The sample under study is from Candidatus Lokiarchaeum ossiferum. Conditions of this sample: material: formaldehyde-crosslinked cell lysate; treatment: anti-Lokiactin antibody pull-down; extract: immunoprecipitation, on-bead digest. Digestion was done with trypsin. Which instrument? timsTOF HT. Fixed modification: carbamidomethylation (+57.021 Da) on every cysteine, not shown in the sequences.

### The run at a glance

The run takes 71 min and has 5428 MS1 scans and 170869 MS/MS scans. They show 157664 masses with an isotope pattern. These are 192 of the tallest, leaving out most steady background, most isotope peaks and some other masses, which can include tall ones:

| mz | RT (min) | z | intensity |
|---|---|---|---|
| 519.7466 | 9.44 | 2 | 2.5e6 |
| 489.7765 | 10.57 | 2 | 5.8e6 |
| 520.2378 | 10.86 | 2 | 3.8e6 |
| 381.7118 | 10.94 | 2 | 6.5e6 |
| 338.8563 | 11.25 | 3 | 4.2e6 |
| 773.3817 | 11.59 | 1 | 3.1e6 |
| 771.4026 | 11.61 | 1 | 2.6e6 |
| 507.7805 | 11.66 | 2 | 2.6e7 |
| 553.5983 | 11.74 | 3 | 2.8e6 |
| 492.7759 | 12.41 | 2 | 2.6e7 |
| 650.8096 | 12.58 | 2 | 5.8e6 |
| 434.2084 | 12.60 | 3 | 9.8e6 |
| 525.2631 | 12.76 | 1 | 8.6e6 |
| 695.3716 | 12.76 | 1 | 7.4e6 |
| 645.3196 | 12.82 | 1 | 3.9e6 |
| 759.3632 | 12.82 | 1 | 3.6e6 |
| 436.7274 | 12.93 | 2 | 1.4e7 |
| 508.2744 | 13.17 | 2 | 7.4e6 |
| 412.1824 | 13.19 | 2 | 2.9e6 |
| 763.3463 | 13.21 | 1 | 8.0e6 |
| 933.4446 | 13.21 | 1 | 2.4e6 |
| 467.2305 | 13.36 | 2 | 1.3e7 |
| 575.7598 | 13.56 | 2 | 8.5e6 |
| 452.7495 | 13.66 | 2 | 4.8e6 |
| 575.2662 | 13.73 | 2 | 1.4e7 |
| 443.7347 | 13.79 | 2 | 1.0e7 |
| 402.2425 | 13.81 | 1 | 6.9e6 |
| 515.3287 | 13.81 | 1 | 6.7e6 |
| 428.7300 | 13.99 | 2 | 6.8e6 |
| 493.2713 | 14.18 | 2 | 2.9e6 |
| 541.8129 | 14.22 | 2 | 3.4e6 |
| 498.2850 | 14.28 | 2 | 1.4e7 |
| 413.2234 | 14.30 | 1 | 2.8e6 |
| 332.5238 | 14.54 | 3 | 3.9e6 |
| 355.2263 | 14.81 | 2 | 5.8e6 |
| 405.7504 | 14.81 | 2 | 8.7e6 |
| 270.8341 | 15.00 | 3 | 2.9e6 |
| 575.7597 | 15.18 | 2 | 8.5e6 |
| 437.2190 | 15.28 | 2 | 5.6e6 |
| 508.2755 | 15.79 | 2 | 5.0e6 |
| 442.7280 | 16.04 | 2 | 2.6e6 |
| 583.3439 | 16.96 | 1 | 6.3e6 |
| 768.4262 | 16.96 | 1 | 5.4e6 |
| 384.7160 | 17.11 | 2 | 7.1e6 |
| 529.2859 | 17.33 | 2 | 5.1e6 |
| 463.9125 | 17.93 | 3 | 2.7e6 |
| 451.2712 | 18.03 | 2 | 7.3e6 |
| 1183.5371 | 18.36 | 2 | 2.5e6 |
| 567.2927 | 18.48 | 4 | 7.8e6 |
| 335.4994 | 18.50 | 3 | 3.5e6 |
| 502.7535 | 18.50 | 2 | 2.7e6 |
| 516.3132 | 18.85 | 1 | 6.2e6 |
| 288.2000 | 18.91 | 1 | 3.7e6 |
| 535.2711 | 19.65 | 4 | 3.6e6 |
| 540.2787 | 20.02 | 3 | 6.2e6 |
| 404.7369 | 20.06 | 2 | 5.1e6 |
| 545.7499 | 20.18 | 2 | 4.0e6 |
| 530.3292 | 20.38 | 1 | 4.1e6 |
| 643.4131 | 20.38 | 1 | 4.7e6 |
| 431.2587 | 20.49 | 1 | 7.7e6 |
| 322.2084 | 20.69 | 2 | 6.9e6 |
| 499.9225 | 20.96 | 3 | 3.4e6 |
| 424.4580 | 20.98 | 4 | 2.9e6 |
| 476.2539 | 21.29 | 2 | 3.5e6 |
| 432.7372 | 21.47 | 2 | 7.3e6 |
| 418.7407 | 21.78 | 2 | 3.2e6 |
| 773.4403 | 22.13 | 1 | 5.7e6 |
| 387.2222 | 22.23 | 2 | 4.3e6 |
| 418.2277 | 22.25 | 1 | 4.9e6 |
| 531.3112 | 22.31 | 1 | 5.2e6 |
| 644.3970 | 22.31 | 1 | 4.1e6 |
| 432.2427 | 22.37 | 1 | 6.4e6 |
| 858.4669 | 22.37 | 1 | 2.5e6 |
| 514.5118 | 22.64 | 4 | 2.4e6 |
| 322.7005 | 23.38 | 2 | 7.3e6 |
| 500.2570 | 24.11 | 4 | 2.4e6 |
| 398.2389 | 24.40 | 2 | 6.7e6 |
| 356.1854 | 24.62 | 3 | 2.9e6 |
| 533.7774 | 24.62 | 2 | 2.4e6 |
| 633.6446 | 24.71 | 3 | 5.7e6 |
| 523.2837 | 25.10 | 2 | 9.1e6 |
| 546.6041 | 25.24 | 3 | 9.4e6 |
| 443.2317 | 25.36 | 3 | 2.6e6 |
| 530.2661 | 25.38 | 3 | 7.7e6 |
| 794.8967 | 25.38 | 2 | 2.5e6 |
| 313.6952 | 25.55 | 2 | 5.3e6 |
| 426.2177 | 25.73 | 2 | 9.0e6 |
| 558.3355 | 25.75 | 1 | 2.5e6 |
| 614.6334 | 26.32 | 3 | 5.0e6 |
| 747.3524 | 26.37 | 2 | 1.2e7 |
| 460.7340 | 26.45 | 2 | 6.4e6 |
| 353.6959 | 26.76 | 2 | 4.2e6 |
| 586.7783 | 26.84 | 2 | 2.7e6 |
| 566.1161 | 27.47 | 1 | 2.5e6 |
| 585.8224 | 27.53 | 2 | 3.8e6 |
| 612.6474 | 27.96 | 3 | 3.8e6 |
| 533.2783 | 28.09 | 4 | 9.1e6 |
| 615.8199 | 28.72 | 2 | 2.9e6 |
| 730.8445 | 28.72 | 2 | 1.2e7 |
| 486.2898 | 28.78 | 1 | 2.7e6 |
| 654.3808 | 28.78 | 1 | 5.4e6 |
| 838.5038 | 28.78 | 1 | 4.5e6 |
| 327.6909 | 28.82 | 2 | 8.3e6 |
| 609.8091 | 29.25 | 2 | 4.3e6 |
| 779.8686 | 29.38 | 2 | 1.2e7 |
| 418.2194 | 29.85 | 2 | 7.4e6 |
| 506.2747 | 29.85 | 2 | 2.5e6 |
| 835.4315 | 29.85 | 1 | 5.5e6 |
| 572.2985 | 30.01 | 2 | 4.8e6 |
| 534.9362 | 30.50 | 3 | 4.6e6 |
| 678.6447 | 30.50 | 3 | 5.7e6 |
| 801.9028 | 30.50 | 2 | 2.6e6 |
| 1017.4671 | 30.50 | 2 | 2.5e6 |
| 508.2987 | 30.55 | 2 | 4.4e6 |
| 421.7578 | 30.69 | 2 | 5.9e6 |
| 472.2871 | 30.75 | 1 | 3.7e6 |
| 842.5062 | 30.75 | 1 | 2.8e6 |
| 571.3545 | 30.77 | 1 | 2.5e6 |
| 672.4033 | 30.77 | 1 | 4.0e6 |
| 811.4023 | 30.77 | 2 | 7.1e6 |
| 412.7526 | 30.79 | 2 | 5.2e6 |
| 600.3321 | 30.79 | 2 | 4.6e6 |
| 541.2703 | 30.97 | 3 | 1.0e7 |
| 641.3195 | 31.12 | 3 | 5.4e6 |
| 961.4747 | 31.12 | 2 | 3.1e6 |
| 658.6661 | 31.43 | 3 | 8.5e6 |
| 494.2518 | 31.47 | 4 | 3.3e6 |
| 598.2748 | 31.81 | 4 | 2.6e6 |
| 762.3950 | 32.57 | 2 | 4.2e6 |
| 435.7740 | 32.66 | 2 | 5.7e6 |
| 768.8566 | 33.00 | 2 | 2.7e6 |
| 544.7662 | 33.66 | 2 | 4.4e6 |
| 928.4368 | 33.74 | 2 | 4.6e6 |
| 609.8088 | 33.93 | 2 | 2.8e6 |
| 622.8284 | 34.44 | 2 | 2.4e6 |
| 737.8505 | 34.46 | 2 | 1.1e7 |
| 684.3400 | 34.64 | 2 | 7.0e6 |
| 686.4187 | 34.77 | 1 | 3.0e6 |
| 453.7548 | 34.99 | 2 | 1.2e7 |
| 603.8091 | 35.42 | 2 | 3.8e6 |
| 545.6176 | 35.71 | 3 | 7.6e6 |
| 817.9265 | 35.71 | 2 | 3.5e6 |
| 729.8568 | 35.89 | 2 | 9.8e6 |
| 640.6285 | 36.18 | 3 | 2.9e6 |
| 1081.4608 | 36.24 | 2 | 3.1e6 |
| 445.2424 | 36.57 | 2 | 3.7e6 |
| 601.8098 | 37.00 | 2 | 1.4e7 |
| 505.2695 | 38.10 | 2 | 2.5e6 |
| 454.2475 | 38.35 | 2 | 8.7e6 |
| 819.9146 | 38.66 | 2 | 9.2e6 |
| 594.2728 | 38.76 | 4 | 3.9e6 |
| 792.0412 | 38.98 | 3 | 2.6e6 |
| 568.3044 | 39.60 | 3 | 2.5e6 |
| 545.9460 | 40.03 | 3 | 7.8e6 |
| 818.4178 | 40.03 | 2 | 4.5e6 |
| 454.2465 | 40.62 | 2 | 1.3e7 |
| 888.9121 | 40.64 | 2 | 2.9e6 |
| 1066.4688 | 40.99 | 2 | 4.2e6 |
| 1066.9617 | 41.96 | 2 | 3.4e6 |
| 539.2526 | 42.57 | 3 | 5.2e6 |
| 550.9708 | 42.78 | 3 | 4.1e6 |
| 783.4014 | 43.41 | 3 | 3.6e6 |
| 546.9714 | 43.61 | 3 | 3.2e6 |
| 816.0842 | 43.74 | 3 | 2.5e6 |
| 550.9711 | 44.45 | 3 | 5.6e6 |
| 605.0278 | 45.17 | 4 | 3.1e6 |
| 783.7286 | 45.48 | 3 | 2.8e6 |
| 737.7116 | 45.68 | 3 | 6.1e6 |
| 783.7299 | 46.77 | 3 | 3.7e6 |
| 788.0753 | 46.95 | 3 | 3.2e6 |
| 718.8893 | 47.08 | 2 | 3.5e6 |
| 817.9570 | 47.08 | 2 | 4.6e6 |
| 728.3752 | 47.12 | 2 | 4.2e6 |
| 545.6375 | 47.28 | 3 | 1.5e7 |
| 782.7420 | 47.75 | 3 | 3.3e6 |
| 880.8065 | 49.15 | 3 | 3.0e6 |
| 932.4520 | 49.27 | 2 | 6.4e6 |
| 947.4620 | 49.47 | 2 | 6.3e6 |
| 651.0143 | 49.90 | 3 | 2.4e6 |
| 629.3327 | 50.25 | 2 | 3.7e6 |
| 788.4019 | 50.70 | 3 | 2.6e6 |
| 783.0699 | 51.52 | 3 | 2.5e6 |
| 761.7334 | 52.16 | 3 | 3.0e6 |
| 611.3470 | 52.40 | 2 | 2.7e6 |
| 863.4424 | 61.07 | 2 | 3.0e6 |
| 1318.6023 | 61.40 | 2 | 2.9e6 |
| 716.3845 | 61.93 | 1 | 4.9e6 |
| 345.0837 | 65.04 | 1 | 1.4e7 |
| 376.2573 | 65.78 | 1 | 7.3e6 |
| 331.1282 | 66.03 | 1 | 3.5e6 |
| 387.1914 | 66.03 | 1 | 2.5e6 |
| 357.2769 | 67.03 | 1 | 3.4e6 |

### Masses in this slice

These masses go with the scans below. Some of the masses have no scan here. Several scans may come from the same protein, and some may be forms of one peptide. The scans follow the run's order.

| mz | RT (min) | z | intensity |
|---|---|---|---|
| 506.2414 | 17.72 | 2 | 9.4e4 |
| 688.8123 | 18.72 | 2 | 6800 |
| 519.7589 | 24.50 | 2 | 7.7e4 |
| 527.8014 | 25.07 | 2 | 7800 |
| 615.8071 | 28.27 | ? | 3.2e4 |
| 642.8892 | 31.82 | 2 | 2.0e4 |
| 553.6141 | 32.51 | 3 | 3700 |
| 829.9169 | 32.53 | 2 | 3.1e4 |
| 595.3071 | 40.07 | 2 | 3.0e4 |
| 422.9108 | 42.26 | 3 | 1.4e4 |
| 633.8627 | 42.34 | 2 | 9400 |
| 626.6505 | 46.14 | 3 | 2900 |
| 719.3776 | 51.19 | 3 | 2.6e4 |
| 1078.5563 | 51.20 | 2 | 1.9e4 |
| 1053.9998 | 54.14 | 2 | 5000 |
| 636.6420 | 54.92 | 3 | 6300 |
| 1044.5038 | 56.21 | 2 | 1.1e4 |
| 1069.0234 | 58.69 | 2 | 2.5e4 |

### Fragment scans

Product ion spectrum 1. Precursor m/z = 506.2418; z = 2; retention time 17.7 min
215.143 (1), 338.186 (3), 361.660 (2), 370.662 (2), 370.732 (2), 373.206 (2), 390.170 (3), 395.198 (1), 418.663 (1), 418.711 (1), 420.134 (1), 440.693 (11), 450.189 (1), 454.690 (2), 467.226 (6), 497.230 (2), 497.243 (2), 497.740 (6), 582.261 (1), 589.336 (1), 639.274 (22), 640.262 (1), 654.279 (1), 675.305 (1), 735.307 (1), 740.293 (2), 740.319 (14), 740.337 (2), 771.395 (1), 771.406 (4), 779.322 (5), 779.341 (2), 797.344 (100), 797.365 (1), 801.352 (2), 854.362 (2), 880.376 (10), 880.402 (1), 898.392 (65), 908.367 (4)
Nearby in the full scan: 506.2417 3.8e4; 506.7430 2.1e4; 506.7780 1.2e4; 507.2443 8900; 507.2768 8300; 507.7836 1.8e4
Possible sequences:
1) ITGTGDEYR - 99%
Peak annotations:
215.143 1 b2
338.186 3 y2
361.660 2 y6-H2O++
370.662 2 y6++
370.732 2 n/a
373.206 2 b4
390.170 3 y7-H2O++
395.198 1 n/a
418.663 1 n/a
418.711 1 n/a
420.134 1 n/a
440.693 11 y8-H2O++
450.189 1 y3-NH3
454.690 2 n/a
467.226 6 y3
497.230 2 prec-H2O++
497.243 2 n/a
497.740 6 n/a
582.261 1 y4
589.336 1 n/a
639.274 22 y5
640.262 1 n/a
654.279 1 n/a
675.305 1 n/a
735.307 1 n/a
740.293 2 n/a
740.319 14 y6
740.337 2 n/a
771.395 1 n/a
771.406 4 n/a
779.322 5 n/a
779.341 2 y7-H2O
797.344 100 y7
797.365 1 n/a
801.352 2 n/a
854.362 2 n/a
880.376 10 y8-H2O
880.402 1 n/a
898.392 65 y8
908.367 4 n/a

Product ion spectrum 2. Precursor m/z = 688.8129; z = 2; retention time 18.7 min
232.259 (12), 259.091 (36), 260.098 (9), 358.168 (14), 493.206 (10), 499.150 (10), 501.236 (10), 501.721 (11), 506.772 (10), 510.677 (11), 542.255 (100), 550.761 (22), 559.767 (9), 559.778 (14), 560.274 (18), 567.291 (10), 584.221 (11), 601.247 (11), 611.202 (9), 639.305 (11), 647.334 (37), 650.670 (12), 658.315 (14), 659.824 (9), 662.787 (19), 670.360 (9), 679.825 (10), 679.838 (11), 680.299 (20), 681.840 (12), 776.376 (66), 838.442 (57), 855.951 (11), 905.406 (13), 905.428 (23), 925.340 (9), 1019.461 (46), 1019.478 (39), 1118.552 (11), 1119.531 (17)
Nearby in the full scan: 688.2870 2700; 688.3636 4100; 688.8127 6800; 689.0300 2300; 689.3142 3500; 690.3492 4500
Possible sequences:
1) EIDQDQ(deam)NEKEK - 65%
2) other - 35%
Peak annotations:
232.259 12 n/a
259.091 36 n/a
260.098 9 n/a
358.168 14 n/a
493.206 10 n/a
499.150 10 n/a
501.236 10 y8-H2O++
501.721 11 y8-NH3++
506.772 10 n/a
510.677 11 n/a
542.255 100 n/a
550.761 22 n/a
559.767 9 n/a
559.778 14 n/a
560.274 18 n/a
567.291 10 n/a
584.221 11 b5-NH3
601.247 11 b5
611.202 9 n/a
639.305 11 n/a
647.334 37 y5
650.670 12 n/a
658.315 14 n/a
659.824 9 n/a
662.787 19 n/a
670.360 9 n/a
679.825 10 n/a
679.838 11 n/a
680.299 20 prec-NH3++
681.840 12 n/a
776.376 66 y6
838.442 57 n/a
855.951 11 n/a
905.406 13 n/a
905.428 23 n/a
925.340 9 n/a
1019.461 46 y8
1019.478 39 n/a
1118.552 11 n/a
1119.531 17 n/a

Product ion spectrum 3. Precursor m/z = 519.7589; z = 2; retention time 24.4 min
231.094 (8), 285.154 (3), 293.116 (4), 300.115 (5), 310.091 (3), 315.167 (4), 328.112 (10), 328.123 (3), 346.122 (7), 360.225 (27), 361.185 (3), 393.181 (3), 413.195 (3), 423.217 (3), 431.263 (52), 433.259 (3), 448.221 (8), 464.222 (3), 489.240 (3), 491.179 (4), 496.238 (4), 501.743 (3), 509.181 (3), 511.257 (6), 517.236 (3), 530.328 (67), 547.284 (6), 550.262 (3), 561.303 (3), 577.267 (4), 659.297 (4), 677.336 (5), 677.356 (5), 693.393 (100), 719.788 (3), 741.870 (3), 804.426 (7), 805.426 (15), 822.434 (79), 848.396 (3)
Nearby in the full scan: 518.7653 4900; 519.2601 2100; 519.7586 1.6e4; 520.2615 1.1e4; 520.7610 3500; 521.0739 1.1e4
Possible sequences:
1) DTEYVANVK - 99%
Peak annotations:
231.094 8 n/a
285.154 3 internal VAN
293.116 4 n/a
300.115 5 n/a
310.091 3 n/a
315.167 4 n/a
328.112 10 b3-H2O
328.123 3 n/a
346.122 7 b3
360.225 27 y3
361.185 3 n/a
393.181 3 n/a
413.195 3 n/a
423.217 3 n/a
431.263 52 y4
433.259 3 n/a
448.221 8 internal YVAN
464.222 3 n/a
489.240 3 n/a
491.179 4 b4-H2O
496.238 4 n/a
501.743 3 n/a
509.181 3 b4
511.257 6 n/a
517.236 3 n/a
530.328 67 y5
547.284 6 n/a
550.262 3 n/a
561.303 3 n/a
577.267 4 n/a
659.297 4 n/a
677.336 5 n/a
677.356 5 n/a
693.393 100 y6
719.788 3 n/a
741.870 3 n/a
804.426 7 y7-H2O
805.426 15 n/a
822.434 79 y7
848.396 3 n/a

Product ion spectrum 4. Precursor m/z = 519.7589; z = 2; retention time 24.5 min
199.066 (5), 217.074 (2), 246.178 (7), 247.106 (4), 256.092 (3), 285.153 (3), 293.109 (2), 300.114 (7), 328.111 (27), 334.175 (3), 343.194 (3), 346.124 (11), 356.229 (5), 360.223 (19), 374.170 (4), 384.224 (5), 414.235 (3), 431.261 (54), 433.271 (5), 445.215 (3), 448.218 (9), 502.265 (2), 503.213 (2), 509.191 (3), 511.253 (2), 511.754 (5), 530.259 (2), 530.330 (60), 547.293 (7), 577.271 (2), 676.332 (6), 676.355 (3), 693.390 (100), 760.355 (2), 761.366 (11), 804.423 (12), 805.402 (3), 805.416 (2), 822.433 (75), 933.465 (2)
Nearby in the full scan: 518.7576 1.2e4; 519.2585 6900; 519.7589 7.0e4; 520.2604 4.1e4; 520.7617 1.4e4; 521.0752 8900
Same precursor as scan 3 and at about the same time. The peaks in common include scan 3's b3, b4, y3, y4, y5, y6 and y7.
Possible sequences:
1) DTEYVANVK - 99%
Peak annotations:
199.066 5 n/a
217.074 2 n/a
246.178 7 y2
247.106 4 n/a
256.092 3 n/a
285.153 3 internal VAN
293.109 2 n/a
300.114 7 n/a
328.111 27 b3-H2O
334.175 3 internal YVA
343.194 3 y3-NH3
346.124 11 b3
356.229 5 n/a
360.223 19 y3
374.170 4 n/a
384.224 5 internal VANV
414.235 3 y4-NH3
431.261 54 y4
433.271 5 n/a
445.215 3 n/a
448.218 9 internal YVAN
502.265 2 n/a
503.213 2 n/a
509.191 3 b4
511.253 2 n/a
511.754 5 n/a
530.259 2 n/a
530.330 60 y5
547.293 7 n/a
577.271 2 n/a
676.332 6 n/a
676.355 3 y6-NH3
693.390 100 y6
760.355 2 n/a
761.366 11 n/a
804.423 12 y7-H2O
805.402 3 y7-NH3
805.416 2 n/a
822.433 75 y7
933.465 2 n/a

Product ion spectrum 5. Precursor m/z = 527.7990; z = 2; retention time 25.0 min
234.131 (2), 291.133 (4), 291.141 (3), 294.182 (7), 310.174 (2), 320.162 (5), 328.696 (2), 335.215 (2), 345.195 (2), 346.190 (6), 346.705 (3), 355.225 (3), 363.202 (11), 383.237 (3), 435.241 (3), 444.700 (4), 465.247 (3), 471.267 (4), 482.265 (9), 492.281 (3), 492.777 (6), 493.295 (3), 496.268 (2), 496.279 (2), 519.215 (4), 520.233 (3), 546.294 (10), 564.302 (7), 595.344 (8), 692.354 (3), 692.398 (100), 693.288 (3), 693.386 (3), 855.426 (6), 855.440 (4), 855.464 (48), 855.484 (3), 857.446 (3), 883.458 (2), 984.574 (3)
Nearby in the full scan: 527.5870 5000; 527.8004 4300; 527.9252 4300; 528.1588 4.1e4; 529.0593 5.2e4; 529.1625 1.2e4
Possible sequences:
1) AKYPITAYK - 99%
Peak annotations:
234.131 2 n/a
291.133 4 n/a
291.141 3 n/a
294.182 7 n/a
310.174 2 y2
320.162 5 n/a
328.696 2 b6-H2O++
335.215 2 n/a
345.195 2 b3-H2O
346.190 6 n/a
346.705 3 y6++
355.225 3 n/a
363.202 11 b3
383.237 3 n/a
435.241 3 n/a
444.700 4 n/a
465.247 3 n/a
471.267 4 n/a
482.265 9 y4
492.281 3 y8++
492.777 6 n/a
493.295 3 n/a
496.268 2 n/a
496.279 2 n/a
519.215 4 n/a
520.233 3 n/a
546.294 10 internal PITAY
564.302 7 n/a
595.344 8 y5
692.354 3 n/a
692.398 100 y6
693.288 3 n/a
693.386 3 n/a
855.426 6 n/a
855.440 4 n/a
855.464 48 y7
855.484 3 n/a
857.446 3 n/a
883.458 2 n/a
984.574 3 n/a

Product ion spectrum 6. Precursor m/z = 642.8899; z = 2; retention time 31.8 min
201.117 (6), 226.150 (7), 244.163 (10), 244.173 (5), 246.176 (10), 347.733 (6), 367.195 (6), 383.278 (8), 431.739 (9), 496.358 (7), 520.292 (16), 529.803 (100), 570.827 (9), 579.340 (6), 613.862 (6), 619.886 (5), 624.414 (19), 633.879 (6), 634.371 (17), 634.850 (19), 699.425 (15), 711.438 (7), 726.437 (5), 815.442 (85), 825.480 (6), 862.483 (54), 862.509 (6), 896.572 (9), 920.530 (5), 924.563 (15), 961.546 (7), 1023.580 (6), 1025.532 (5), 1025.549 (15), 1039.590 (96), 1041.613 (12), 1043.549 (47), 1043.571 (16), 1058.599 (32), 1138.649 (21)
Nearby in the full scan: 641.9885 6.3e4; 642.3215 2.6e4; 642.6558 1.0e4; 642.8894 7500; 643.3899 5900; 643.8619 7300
Possible sequences:
1) RILLQSNVDVK - 99%
Peak annotations:
201.117 6 n/a
226.150 7 n/a
244.163 10 n/a
244.173 5 n/a
246.176 10 y2
347.733 6 n/a
367.195 6 n/a
383.278 8 b3
431.739 9 n/a
496.358 7 b4
520.292 16 b9++
529.803 100 n/a
570.827 9 n/a
579.340 6 n/a
613.862 6 n/a
619.886 5 n/a
624.414 19 b5
633.879 6 prec-H2O++
634.371 17 prec-NH3++
634.850 19 n/a
699.425 15 n/a
711.438 7 b6
726.437 5 n/a
815.442 85 n/a
825.480 6 b7
862.483 54 n/a
862.509 6 n/a
896.572 9 n/a
920.530 5 n/a
924.563 15 b8
961.546 7 n/a
1023.580 6 n/a
1025.532 5 n/a
1025.549 15 n/a
1039.590 96 b9
1041.613 12 n/a
1043.549 47 n/a
1043.571 16 n/a
1058.599 32 n/a
1138.649 21 b10

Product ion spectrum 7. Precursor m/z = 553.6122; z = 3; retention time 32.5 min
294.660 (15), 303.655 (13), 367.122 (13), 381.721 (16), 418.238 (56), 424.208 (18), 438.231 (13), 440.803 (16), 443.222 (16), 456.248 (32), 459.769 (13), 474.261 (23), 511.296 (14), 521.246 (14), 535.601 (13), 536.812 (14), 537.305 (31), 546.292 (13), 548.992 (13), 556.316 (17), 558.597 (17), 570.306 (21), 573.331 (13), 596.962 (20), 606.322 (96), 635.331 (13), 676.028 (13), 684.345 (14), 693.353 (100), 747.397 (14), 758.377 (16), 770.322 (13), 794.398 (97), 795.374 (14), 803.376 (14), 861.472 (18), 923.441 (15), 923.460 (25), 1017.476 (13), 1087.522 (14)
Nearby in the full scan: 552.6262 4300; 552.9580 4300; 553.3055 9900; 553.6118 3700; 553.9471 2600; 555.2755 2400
Possible sequences:
1) TATSIVYETSSTGVSR - 90%
Peak annotations:
294.660 15 y6-H2O++
303.655 13 n/a
367.122 13 n/a
381.721 16 n/a
418.238 56 y4
424.208 18 n/a
438.231 13 n/a
440.803 16 n/a
443.222 16 n/a
456.248 32 b5-H2O
459.769 13 n/a
474.261 23 b5
511.296 14 n/a
521.246 14 n/a
535.601 13 n/a
536.812 14 n/a
537.305 31 n/a
546.292 13 n/a
548.992 13 n/a
556.316 17 n/a
558.597 17 n/a
570.306 21 n/a
573.331 13 b6
596.962 20 n/a
606.322 96 y6
635.331 13 n/a
676.028 13 n/a
684.345 14 y13-H2O++
693.353 100 y7
747.397 14 n/a
758.377 16 n/a
770.322 13 n/a
794.398 97 y8
795.374 14 n/a
803.376 14 n/a
861.472 18 n/a
923.441 15 y9
923.460 25 n/a
1017.476 13 n/a
1087.522 14 n/a

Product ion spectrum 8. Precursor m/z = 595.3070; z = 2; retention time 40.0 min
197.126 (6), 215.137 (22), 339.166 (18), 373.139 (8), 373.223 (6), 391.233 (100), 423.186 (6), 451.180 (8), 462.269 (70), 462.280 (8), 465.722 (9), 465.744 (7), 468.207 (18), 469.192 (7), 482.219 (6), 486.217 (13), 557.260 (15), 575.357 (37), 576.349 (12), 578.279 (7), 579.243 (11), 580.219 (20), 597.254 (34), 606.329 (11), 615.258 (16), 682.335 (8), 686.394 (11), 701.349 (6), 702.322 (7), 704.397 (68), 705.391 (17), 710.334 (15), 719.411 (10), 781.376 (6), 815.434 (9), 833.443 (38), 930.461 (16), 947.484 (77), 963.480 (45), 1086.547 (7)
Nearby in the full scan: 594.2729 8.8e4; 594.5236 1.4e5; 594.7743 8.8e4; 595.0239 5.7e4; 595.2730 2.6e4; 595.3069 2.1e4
Possible sequences:
1) ELNEEIAPFK - 99%
Peak annotations:
197.126 6 n/a
215.137 22 a2
339.166 18 b3-H2O
373.139 8 n/a
373.223 6 y3-H2O
391.233 100 y3
423.186 6 n/a
451.180 8 n/a
462.269 70 y4
462.280 8 n/a
465.722 9 n/a
465.744 7 n/a
468.207 18 b4-H2O
469.192 7 b4-NH3
482.219 6 n/a
486.217 13 b4
557.260 15 n/a
575.357 37 y5
576.349 12 n/a
578.279 7 n/a
579.243 11 n/a
580.219 20 n/a
597.254 34 b5-H2O
606.329 11 n/a
615.258 16 b5
682.335 8 n/a
686.394 11 y6-H2O
701.349 6 n/a
702.322 7 n/a
704.397 68 y6
705.391 17 n/a
710.334 15 b6-H2O
719.411 10 n/a
781.376 6 b7-H2O
815.434 9 y7-H2O
833.443 38 y7
930.461 16 y8-NH3
947.484 77 y8
963.480 45 n/a
1086.547 7 n/a

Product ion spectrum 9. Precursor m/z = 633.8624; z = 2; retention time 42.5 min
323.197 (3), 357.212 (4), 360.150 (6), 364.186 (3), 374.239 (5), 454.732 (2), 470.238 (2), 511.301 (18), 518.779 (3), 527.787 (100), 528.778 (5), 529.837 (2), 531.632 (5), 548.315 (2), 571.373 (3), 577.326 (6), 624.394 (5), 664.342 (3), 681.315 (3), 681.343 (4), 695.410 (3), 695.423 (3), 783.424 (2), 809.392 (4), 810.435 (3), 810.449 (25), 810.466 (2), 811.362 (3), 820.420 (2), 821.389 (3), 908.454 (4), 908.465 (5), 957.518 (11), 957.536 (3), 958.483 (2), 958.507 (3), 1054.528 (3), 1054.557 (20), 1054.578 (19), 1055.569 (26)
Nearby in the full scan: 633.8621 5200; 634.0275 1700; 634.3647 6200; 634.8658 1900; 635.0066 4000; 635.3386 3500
Possible sequences:
1) IVPFDALHQVK - 99%
Peak annotations:
323.197 3 n/a
357.212 4 y3-NH3
360.150 6 n/a
364.186 3 n/a
374.239 5 y3
454.732 2 n/a
470.238 2 n/a
511.301 18 y4
518.779 3 y9-H2O++
527.787 100 y9++
528.778 5 n/a
529.837 2 n/a
531.632 5 n/a
548.315 2 n/a
571.373 3 n/a
577.326 6 y10++
624.394 5 y5
664.342 3 n/a
681.315 3 n/a
681.343 4 n/a
695.410 3 n/a
695.423 3 y6
783.424 2 n/a
809.392 4 n/a
810.435 3 n/a
810.449 25 y7
810.466 2 n/a
811.362 3 n/a
820.420 2 n/a
821.389 3 n/a
908.454 4 n/a
908.465 5 n/a
957.518 11 y8
957.536 3 n/a
958.483 2 n/a
958.507 3 n/a
1054.528 3 n/a
1054.557 20 n/a
1054.578 19 y9
1055.569 26 n/a

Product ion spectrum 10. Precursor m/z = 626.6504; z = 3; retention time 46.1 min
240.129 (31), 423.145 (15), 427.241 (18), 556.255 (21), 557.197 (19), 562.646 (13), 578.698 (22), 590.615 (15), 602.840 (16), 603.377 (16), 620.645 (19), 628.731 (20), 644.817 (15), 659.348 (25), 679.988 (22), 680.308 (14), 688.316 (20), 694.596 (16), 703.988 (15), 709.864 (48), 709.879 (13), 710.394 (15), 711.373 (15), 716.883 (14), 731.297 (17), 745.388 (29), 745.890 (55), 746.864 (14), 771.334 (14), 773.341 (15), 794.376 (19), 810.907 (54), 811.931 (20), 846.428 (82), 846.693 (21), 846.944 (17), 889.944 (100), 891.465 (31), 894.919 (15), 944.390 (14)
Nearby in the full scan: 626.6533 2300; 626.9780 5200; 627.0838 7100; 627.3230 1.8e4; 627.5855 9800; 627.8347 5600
Possible sequences:
1) VSAMATDGHYEITLTLR - 90%
Peak annotations:
240.129 31 n/a
423.145 15 n/a
427.241 18 n/a
556.255 21 n/a
557.197 19 n/a
562.646 13 n/a
578.698 22 n/a
590.615 15 n/a
602.840 16 n/a
603.377 16 y5
620.645 19 prec-H2O+++
628.731 20 n/a
644.817 15 n/a
659.348 25 y11++
679.988 22 n/a
680.308 14 n/a
688.316 20 n/a
694.596 16 n/a
703.988 15 n/a
709.864 48 y12++
709.879 13 n/a
710.394 15 n/a
711.373 15 n/a
716.883 14 n/a
731.297 17 n/a
745.388 29 y13++
745.890 55 n/a
746.864 14 n/a
771.334 14 n/a
773.341 15 n/a
794.376 19 n/a
810.907 54 y14++
811.931 20 n/a
846.428 82 y15++
846.693 21 n/a
846.944 17 n/a
889.944 100 y16++
891.465 31 n/a
894.919 15 n/a
944.390 14 n/a

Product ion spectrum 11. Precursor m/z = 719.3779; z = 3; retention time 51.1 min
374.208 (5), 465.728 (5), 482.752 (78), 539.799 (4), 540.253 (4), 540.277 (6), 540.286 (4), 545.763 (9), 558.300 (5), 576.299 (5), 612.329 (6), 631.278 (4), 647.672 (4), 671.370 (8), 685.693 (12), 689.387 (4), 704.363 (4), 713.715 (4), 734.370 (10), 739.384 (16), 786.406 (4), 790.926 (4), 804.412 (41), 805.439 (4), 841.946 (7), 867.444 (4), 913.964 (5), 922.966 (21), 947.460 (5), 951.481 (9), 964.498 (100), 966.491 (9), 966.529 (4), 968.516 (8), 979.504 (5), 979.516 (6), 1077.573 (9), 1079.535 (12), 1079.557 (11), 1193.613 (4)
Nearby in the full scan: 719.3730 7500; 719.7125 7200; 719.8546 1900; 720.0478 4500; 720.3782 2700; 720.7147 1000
Possible sequences:
1) TPIYTLDFQIPQQAEHVR - 98%
Peak annotations:
374.208 5 internal PIY
465.728 5 n/a
482.752 78 y8++
539.799 4 n/a
540.253 4 n/a
540.277 6 n/a
540.286 4 y4
545.763 9 n/a
558.300 5 n/a
576.299 5 b5
612.329 6 n/a
631.278 4 n/a
647.672 4 n/a
671.370 8 b6-H2O
685.693 12 y17+++
689.387 4 b6
704.363 4 n/a
713.715 4 n/a
734.370 10 y12++
739.384 16 y6
786.406 4 b7-H2O
790.926 4 n/a
804.412 41 b7
805.439 4 n/a
841.946 7 n/a
867.444 4 y7
913.964 5 y15-H2O++
922.966 21 y15++
947.460 5 y8-NH3
951.481 9 b8
964.498 100 y8
966.491 9 n/a
966.529 4 n/a
968.516 8 n/a
979.504 5 n/a
979.516 6 y16++
1077.573 9 y9
1079.535 12 b9
1079.557 11 n/a
1193.613 4 n/a

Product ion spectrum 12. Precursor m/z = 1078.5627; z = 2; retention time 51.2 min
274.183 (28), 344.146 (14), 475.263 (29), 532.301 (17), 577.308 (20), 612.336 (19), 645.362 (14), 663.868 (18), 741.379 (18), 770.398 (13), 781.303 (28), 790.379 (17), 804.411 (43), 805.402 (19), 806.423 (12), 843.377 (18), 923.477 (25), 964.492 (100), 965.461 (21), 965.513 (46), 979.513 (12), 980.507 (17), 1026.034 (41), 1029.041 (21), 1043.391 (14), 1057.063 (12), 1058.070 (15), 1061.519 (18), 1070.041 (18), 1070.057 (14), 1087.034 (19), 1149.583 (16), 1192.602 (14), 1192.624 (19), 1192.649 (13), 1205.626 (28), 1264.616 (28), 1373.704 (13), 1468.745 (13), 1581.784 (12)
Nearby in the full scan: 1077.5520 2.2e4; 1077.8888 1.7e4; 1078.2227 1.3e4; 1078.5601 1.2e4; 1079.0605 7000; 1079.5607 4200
The same neutral mass as scan 11, at another charge and at about the same time. The peaks in common include that scan's b7, y8 and y16++.
Possible sequences:
1) TPIYTLDFQIPQQAEHVR - 90%
Peak annotations:
274.183 28 y2
344.146 14 n/a
475.263 29 b4
532.301 17 n/a
577.308 20 n/a
612.336 19 n/a
645.362 14 n/a
663.868 18 n/a
741.379 18 n/a
770.398 13 n/a
781.303 28 n/a
790.379 17 n/a
804.411 43 b7
805.402 19 n/a
806.423 12 n/a
843.377 18 n/a
923.477 25 n/a
964.492 100 y8
965.461 21 n/a
965.513 46 n/a
979.513 12 y16++
980.507 17 n/a
1026.034 41 n/a
1029.041 21 n/a
1043.391 14 n/a
1057.063 12 n/a
1058.070 15 n/a
1061.519 18 b9-H2O
1070.041 18 prec-NH3++
1070.057 14 n/a
1087.034 19 n/a
1149.583 16 n/a
1192.602 14 n/a
1192.624 19 b10
1192.649 13 n/a
1205.626 28 y10
1264.616 28 n/a
1373.704 13 n/a
1468.745 13 n/a
1581.784 12 n/a

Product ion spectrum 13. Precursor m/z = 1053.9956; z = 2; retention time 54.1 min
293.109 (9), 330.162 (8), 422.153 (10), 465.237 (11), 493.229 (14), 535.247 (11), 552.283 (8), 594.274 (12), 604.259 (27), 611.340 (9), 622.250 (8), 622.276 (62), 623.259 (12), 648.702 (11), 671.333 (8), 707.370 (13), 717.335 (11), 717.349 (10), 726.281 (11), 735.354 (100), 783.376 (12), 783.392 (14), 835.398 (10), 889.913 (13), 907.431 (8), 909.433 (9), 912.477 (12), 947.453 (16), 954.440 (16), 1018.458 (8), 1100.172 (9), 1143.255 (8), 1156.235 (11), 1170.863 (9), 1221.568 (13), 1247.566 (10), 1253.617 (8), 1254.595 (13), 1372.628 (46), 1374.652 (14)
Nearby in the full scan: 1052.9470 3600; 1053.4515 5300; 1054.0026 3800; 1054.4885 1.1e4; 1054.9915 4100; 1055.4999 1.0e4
Possible sequences:
1) SLEYELPVDDYISSEYGK - 90%
Peak annotations:
293.109 9 n/a
330.162 8 b3
422.153 10 internal EYE
465.237 11 a4
493.229 14 b4
535.247 11 n/a
552.283 8 n/a
594.274 12 a5
604.259 27 b5-H2O
611.340 9 n/a
622.250 8 n/a
622.276 62 b5
623.259 12 n/a
648.702 11 n/a
671.333 8 n/a
707.370 13 n/a
717.335 11 n/a
717.349 10 b6-H2O
726.281 11 n/a
735.354 100 b6
783.376 12 n/a
783.392 14 y7
835.398 10 n/a
889.913 13 n/a
907.431 8 n/a
909.433 9 n/a
912.477 12 n/a
947.453 16 n/a
954.440 16 n/a
1018.458 8 n/a
1100.172 9 n/a
1143.255 8 n/a
1156.235 11 n/a
1170.863 9 n/a
1221.568 13 n/a
1247.566 10 n/a
1253.617 8 n/a
1254.595 13 n/a
1372.628 46 y12
1374.652 14 n/a

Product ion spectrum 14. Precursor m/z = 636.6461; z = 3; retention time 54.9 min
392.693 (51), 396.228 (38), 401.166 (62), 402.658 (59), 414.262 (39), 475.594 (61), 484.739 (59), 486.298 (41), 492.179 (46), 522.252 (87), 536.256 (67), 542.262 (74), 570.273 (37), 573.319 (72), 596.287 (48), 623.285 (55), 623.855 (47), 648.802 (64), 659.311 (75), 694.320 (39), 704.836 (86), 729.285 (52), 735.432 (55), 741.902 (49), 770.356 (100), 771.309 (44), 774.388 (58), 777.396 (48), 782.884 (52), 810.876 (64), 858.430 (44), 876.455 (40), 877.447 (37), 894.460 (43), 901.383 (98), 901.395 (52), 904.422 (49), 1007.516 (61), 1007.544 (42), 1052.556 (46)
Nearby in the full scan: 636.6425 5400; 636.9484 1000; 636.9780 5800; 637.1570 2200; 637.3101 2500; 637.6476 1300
Possible sequences:
1) DHALADFMIGTYSLPEK - 90%
Peak annotations:
392.693 51 n/a
396.228 38 n/a
401.166 62 n/a
402.658 59 n/a
414.262 39 n/a
475.594 61 n/a
484.739 59 n/a
486.298 41 y4
492.179 46 n/a
522.252 87 n/a
536.256 67 b10++
542.262 74 n/a
570.273 37 n/a
573.319 72 y5
596.287 48 n/a
623.285 55 b6
623.855 47 n/a
648.802 64 n/a
659.311 75 b12-H2O++
694.320 39 n/a
704.836 86 n/a
729.285 52 n/a
735.432 55 n/a
741.902 49 n/a
770.356 100 b7
771.309 44 n/a
774.388 58 n/a
777.396 48 n/a
782.884 52 n/a
810.876 64 n/a
858.430 44 n/a
876.455 40 y8-H2O
877.447 37 y8-NH3
894.460 43 y8
901.383 98 b8
901.395 52 n/a
904.422 49 n/a
1007.516 61 n/a
1007.544 42 y9
1052.556 46 n/a

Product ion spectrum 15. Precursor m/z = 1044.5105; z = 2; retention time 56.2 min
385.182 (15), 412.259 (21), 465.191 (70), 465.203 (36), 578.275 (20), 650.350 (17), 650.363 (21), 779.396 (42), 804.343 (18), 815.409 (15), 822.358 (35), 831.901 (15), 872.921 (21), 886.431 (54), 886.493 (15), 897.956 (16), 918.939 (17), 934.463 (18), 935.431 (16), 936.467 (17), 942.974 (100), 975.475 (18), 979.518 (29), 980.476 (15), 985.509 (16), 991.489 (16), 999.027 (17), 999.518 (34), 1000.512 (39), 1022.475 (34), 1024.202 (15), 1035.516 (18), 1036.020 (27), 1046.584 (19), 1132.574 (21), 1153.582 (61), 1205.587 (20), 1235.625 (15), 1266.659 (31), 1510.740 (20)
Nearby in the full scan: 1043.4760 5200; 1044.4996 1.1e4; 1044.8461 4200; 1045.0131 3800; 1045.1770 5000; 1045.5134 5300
Possible sequences:
1) SDYVIDELSSTVELM(ox)GVSK - 90%
Peak annotations:
385.182 15 n/a
412.259 21 n/a
465.191 70 n/a
465.203 36 b4
578.275 20 b5
650.350 17 y6
650.363 21 n/a
779.396 42 y7
804.343 18 b7-H2O
815.409 15 n/a
822.358 35 b7
831.901 15 n/a
872.921 21 n/a
886.431 54 n/a
886.493 15 n/a
897.956 16 n/a
918.939 17 n/a
934.463 18 y17-H2O++
935.431 16 b8
936.467 17 n/a
942.974 100 n/a
975.475 18 n/a
979.518 29 y9
980.476 15 n/a
985.509 16 n/a
991.489 16 n/a
999.027 17 n/a
999.518 34 n/a
1000.512 39 n/a
1022.475 34 b9
1024.202 15 n/a
1035.516 18 prec-H2O++
1036.020 27 prec-H2O++ 13C
1046.584 19 n/a
1132.574 21 n/a
1153.582 61 y11
1205.587 20 n/a
1235.625 15 n/a
1266.659 31 y12
1510.740 20 y14

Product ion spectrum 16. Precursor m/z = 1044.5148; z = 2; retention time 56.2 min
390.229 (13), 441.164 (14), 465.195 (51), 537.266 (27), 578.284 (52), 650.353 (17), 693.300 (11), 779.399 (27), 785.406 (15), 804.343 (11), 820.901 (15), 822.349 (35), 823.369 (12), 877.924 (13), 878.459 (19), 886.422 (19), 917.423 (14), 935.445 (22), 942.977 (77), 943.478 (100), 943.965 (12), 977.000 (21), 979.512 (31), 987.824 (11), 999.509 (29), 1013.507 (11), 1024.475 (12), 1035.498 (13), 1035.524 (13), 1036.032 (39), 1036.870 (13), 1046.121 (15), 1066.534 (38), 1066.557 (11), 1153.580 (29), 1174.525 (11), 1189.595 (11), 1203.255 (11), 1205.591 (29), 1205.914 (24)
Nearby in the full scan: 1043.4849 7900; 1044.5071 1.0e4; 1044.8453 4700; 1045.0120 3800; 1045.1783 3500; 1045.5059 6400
Same precursor as scan 15 and at about the same time. Shared peaks include scan 15's b4, b5, b7, b8, y6, y7, y9 and y11.
Possible sequences:
1) SDYVIDELSSTVELM(ox)GVSK - 99%
Peak annotations:
390.229 13 y4
441.164 14 n/a
465.195 51 b4
537.266 27 y5
578.284 52 b5
650.353 17 y6
693.300 11 b6
779.399 27 y7
785.406 15 n/a
804.343 11 b7-H2O
820.901 15 n/a
822.349 35 b7
823.369 12 n/a
877.924 13 n/a
878.459 19 y8
886.422 19 n/a
917.423 14 b8-H2O
935.445 22 b8
942.977 77 n/a
943.478 100 y17++
943.965 12 n/a
977.000 21 n/a
979.512 31 y9
987.824 11 n/a
999.509 29 n/a
1013.507 11 n/a
1024.475 12 n/a
1035.498 13 prec-H2O++
1035.524 13 n/a
1036.032 39 n/a
1036.870 13 n/a
1046.121 15 n/a
1066.534 38 y10
1066.557 11 n/a
1153.580 29 y11
1174.525 11 n/a
1189.595 11 n/a
1203.255 11 n/a
1205.591 29 n/a
1205.914 24 n/a

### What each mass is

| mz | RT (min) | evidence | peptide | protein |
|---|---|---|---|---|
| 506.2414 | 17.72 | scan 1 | ITGTGDEYR | DUF11 domain-containing protein (A0ABY6HWE5) |
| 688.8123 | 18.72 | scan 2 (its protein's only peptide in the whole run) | EIDQDQ(deam)NEKEK (uncertain) | Uncharacterized protein (A0ABY6HLT7), if the peptide is right (rests on one peptide) |
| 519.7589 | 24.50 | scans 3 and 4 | DTEYVANVK | DUF11 domain-containing protein (A0ABY6HWE5) |
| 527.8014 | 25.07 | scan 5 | AKYPITAYK | DUF11 domain-containing protein (A0ABY6HWE5) |
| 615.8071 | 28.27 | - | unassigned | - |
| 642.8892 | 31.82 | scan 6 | RILLQSNVDVK | Ribophorin 1 superfamily protein (A0ABY6HXA6) |
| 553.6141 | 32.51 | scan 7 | TATSIVYETSSTGVSR | Ribophorin 1 superfamily protein (A0ABY6HXA6) |
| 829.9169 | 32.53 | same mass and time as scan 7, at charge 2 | TATSIVYETSSTGVSR | Ribophorin 1 superfamily protein (A0ABY6HXA6) |
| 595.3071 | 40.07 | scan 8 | ELNEEIAPFK | Ribophorin 1 superfamily protein (A0ABY6HXA6) |
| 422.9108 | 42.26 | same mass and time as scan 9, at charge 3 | IVPFDALHQVK | DUF11 domain-containing protein (A0ABY6HWE5) |
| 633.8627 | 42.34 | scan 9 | IVPFDALHQVK | DUF11 domain-containing protein (A0ABY6HWE5) |
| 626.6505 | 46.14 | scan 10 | VSAMATDGHYEITLTLR | DUF11 domain-containing protein (A0ABY6HWE5) |
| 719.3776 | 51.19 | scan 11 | TPIYTLDFQIPQQAEHVR | Ribophorin 1 superfamily protein (A0ABY6HXA6) |
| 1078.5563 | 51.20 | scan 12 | TPIYTLDFQIPQQAEHVR | Ribophorin 1 superfamily protein (A0ABY6HXA6) |
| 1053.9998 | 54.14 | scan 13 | SLEYELPVDDYISSEYGK | Ribophorin 1 superfamily protein (A0ABY6HXA6) |
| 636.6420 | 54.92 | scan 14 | DHALADFMIGTYSLPEK | Formate dehydrogenase subunit beta (A0ABY6HMU2) |
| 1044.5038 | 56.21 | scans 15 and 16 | SDYVIDELSSTVELM(ox)GVSK | Ribophorin 1 superfamily protein (A0ABY6HXA6) |
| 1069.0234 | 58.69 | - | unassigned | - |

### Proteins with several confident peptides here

- Scans 1, 3, 4, 5, 9 and 10: 5 peptides of DUF11 domain-containing protein (NEF87_004105, A0ABY6HWE5). These scans cover residues 500-510, 615-623, 627-635, 672-688 and 748-756 of its 764 residues.
- Scans 6, 7, 8, 11, 12, 13, 15 and 16: 6 peptides of Ribophorin 1 superfamily protein (NEF87_004444, A0ABY6HXA6). These scans cover residues 272-289, 345-362, 374-392, 406-421 and 528-548 of its 616 residues.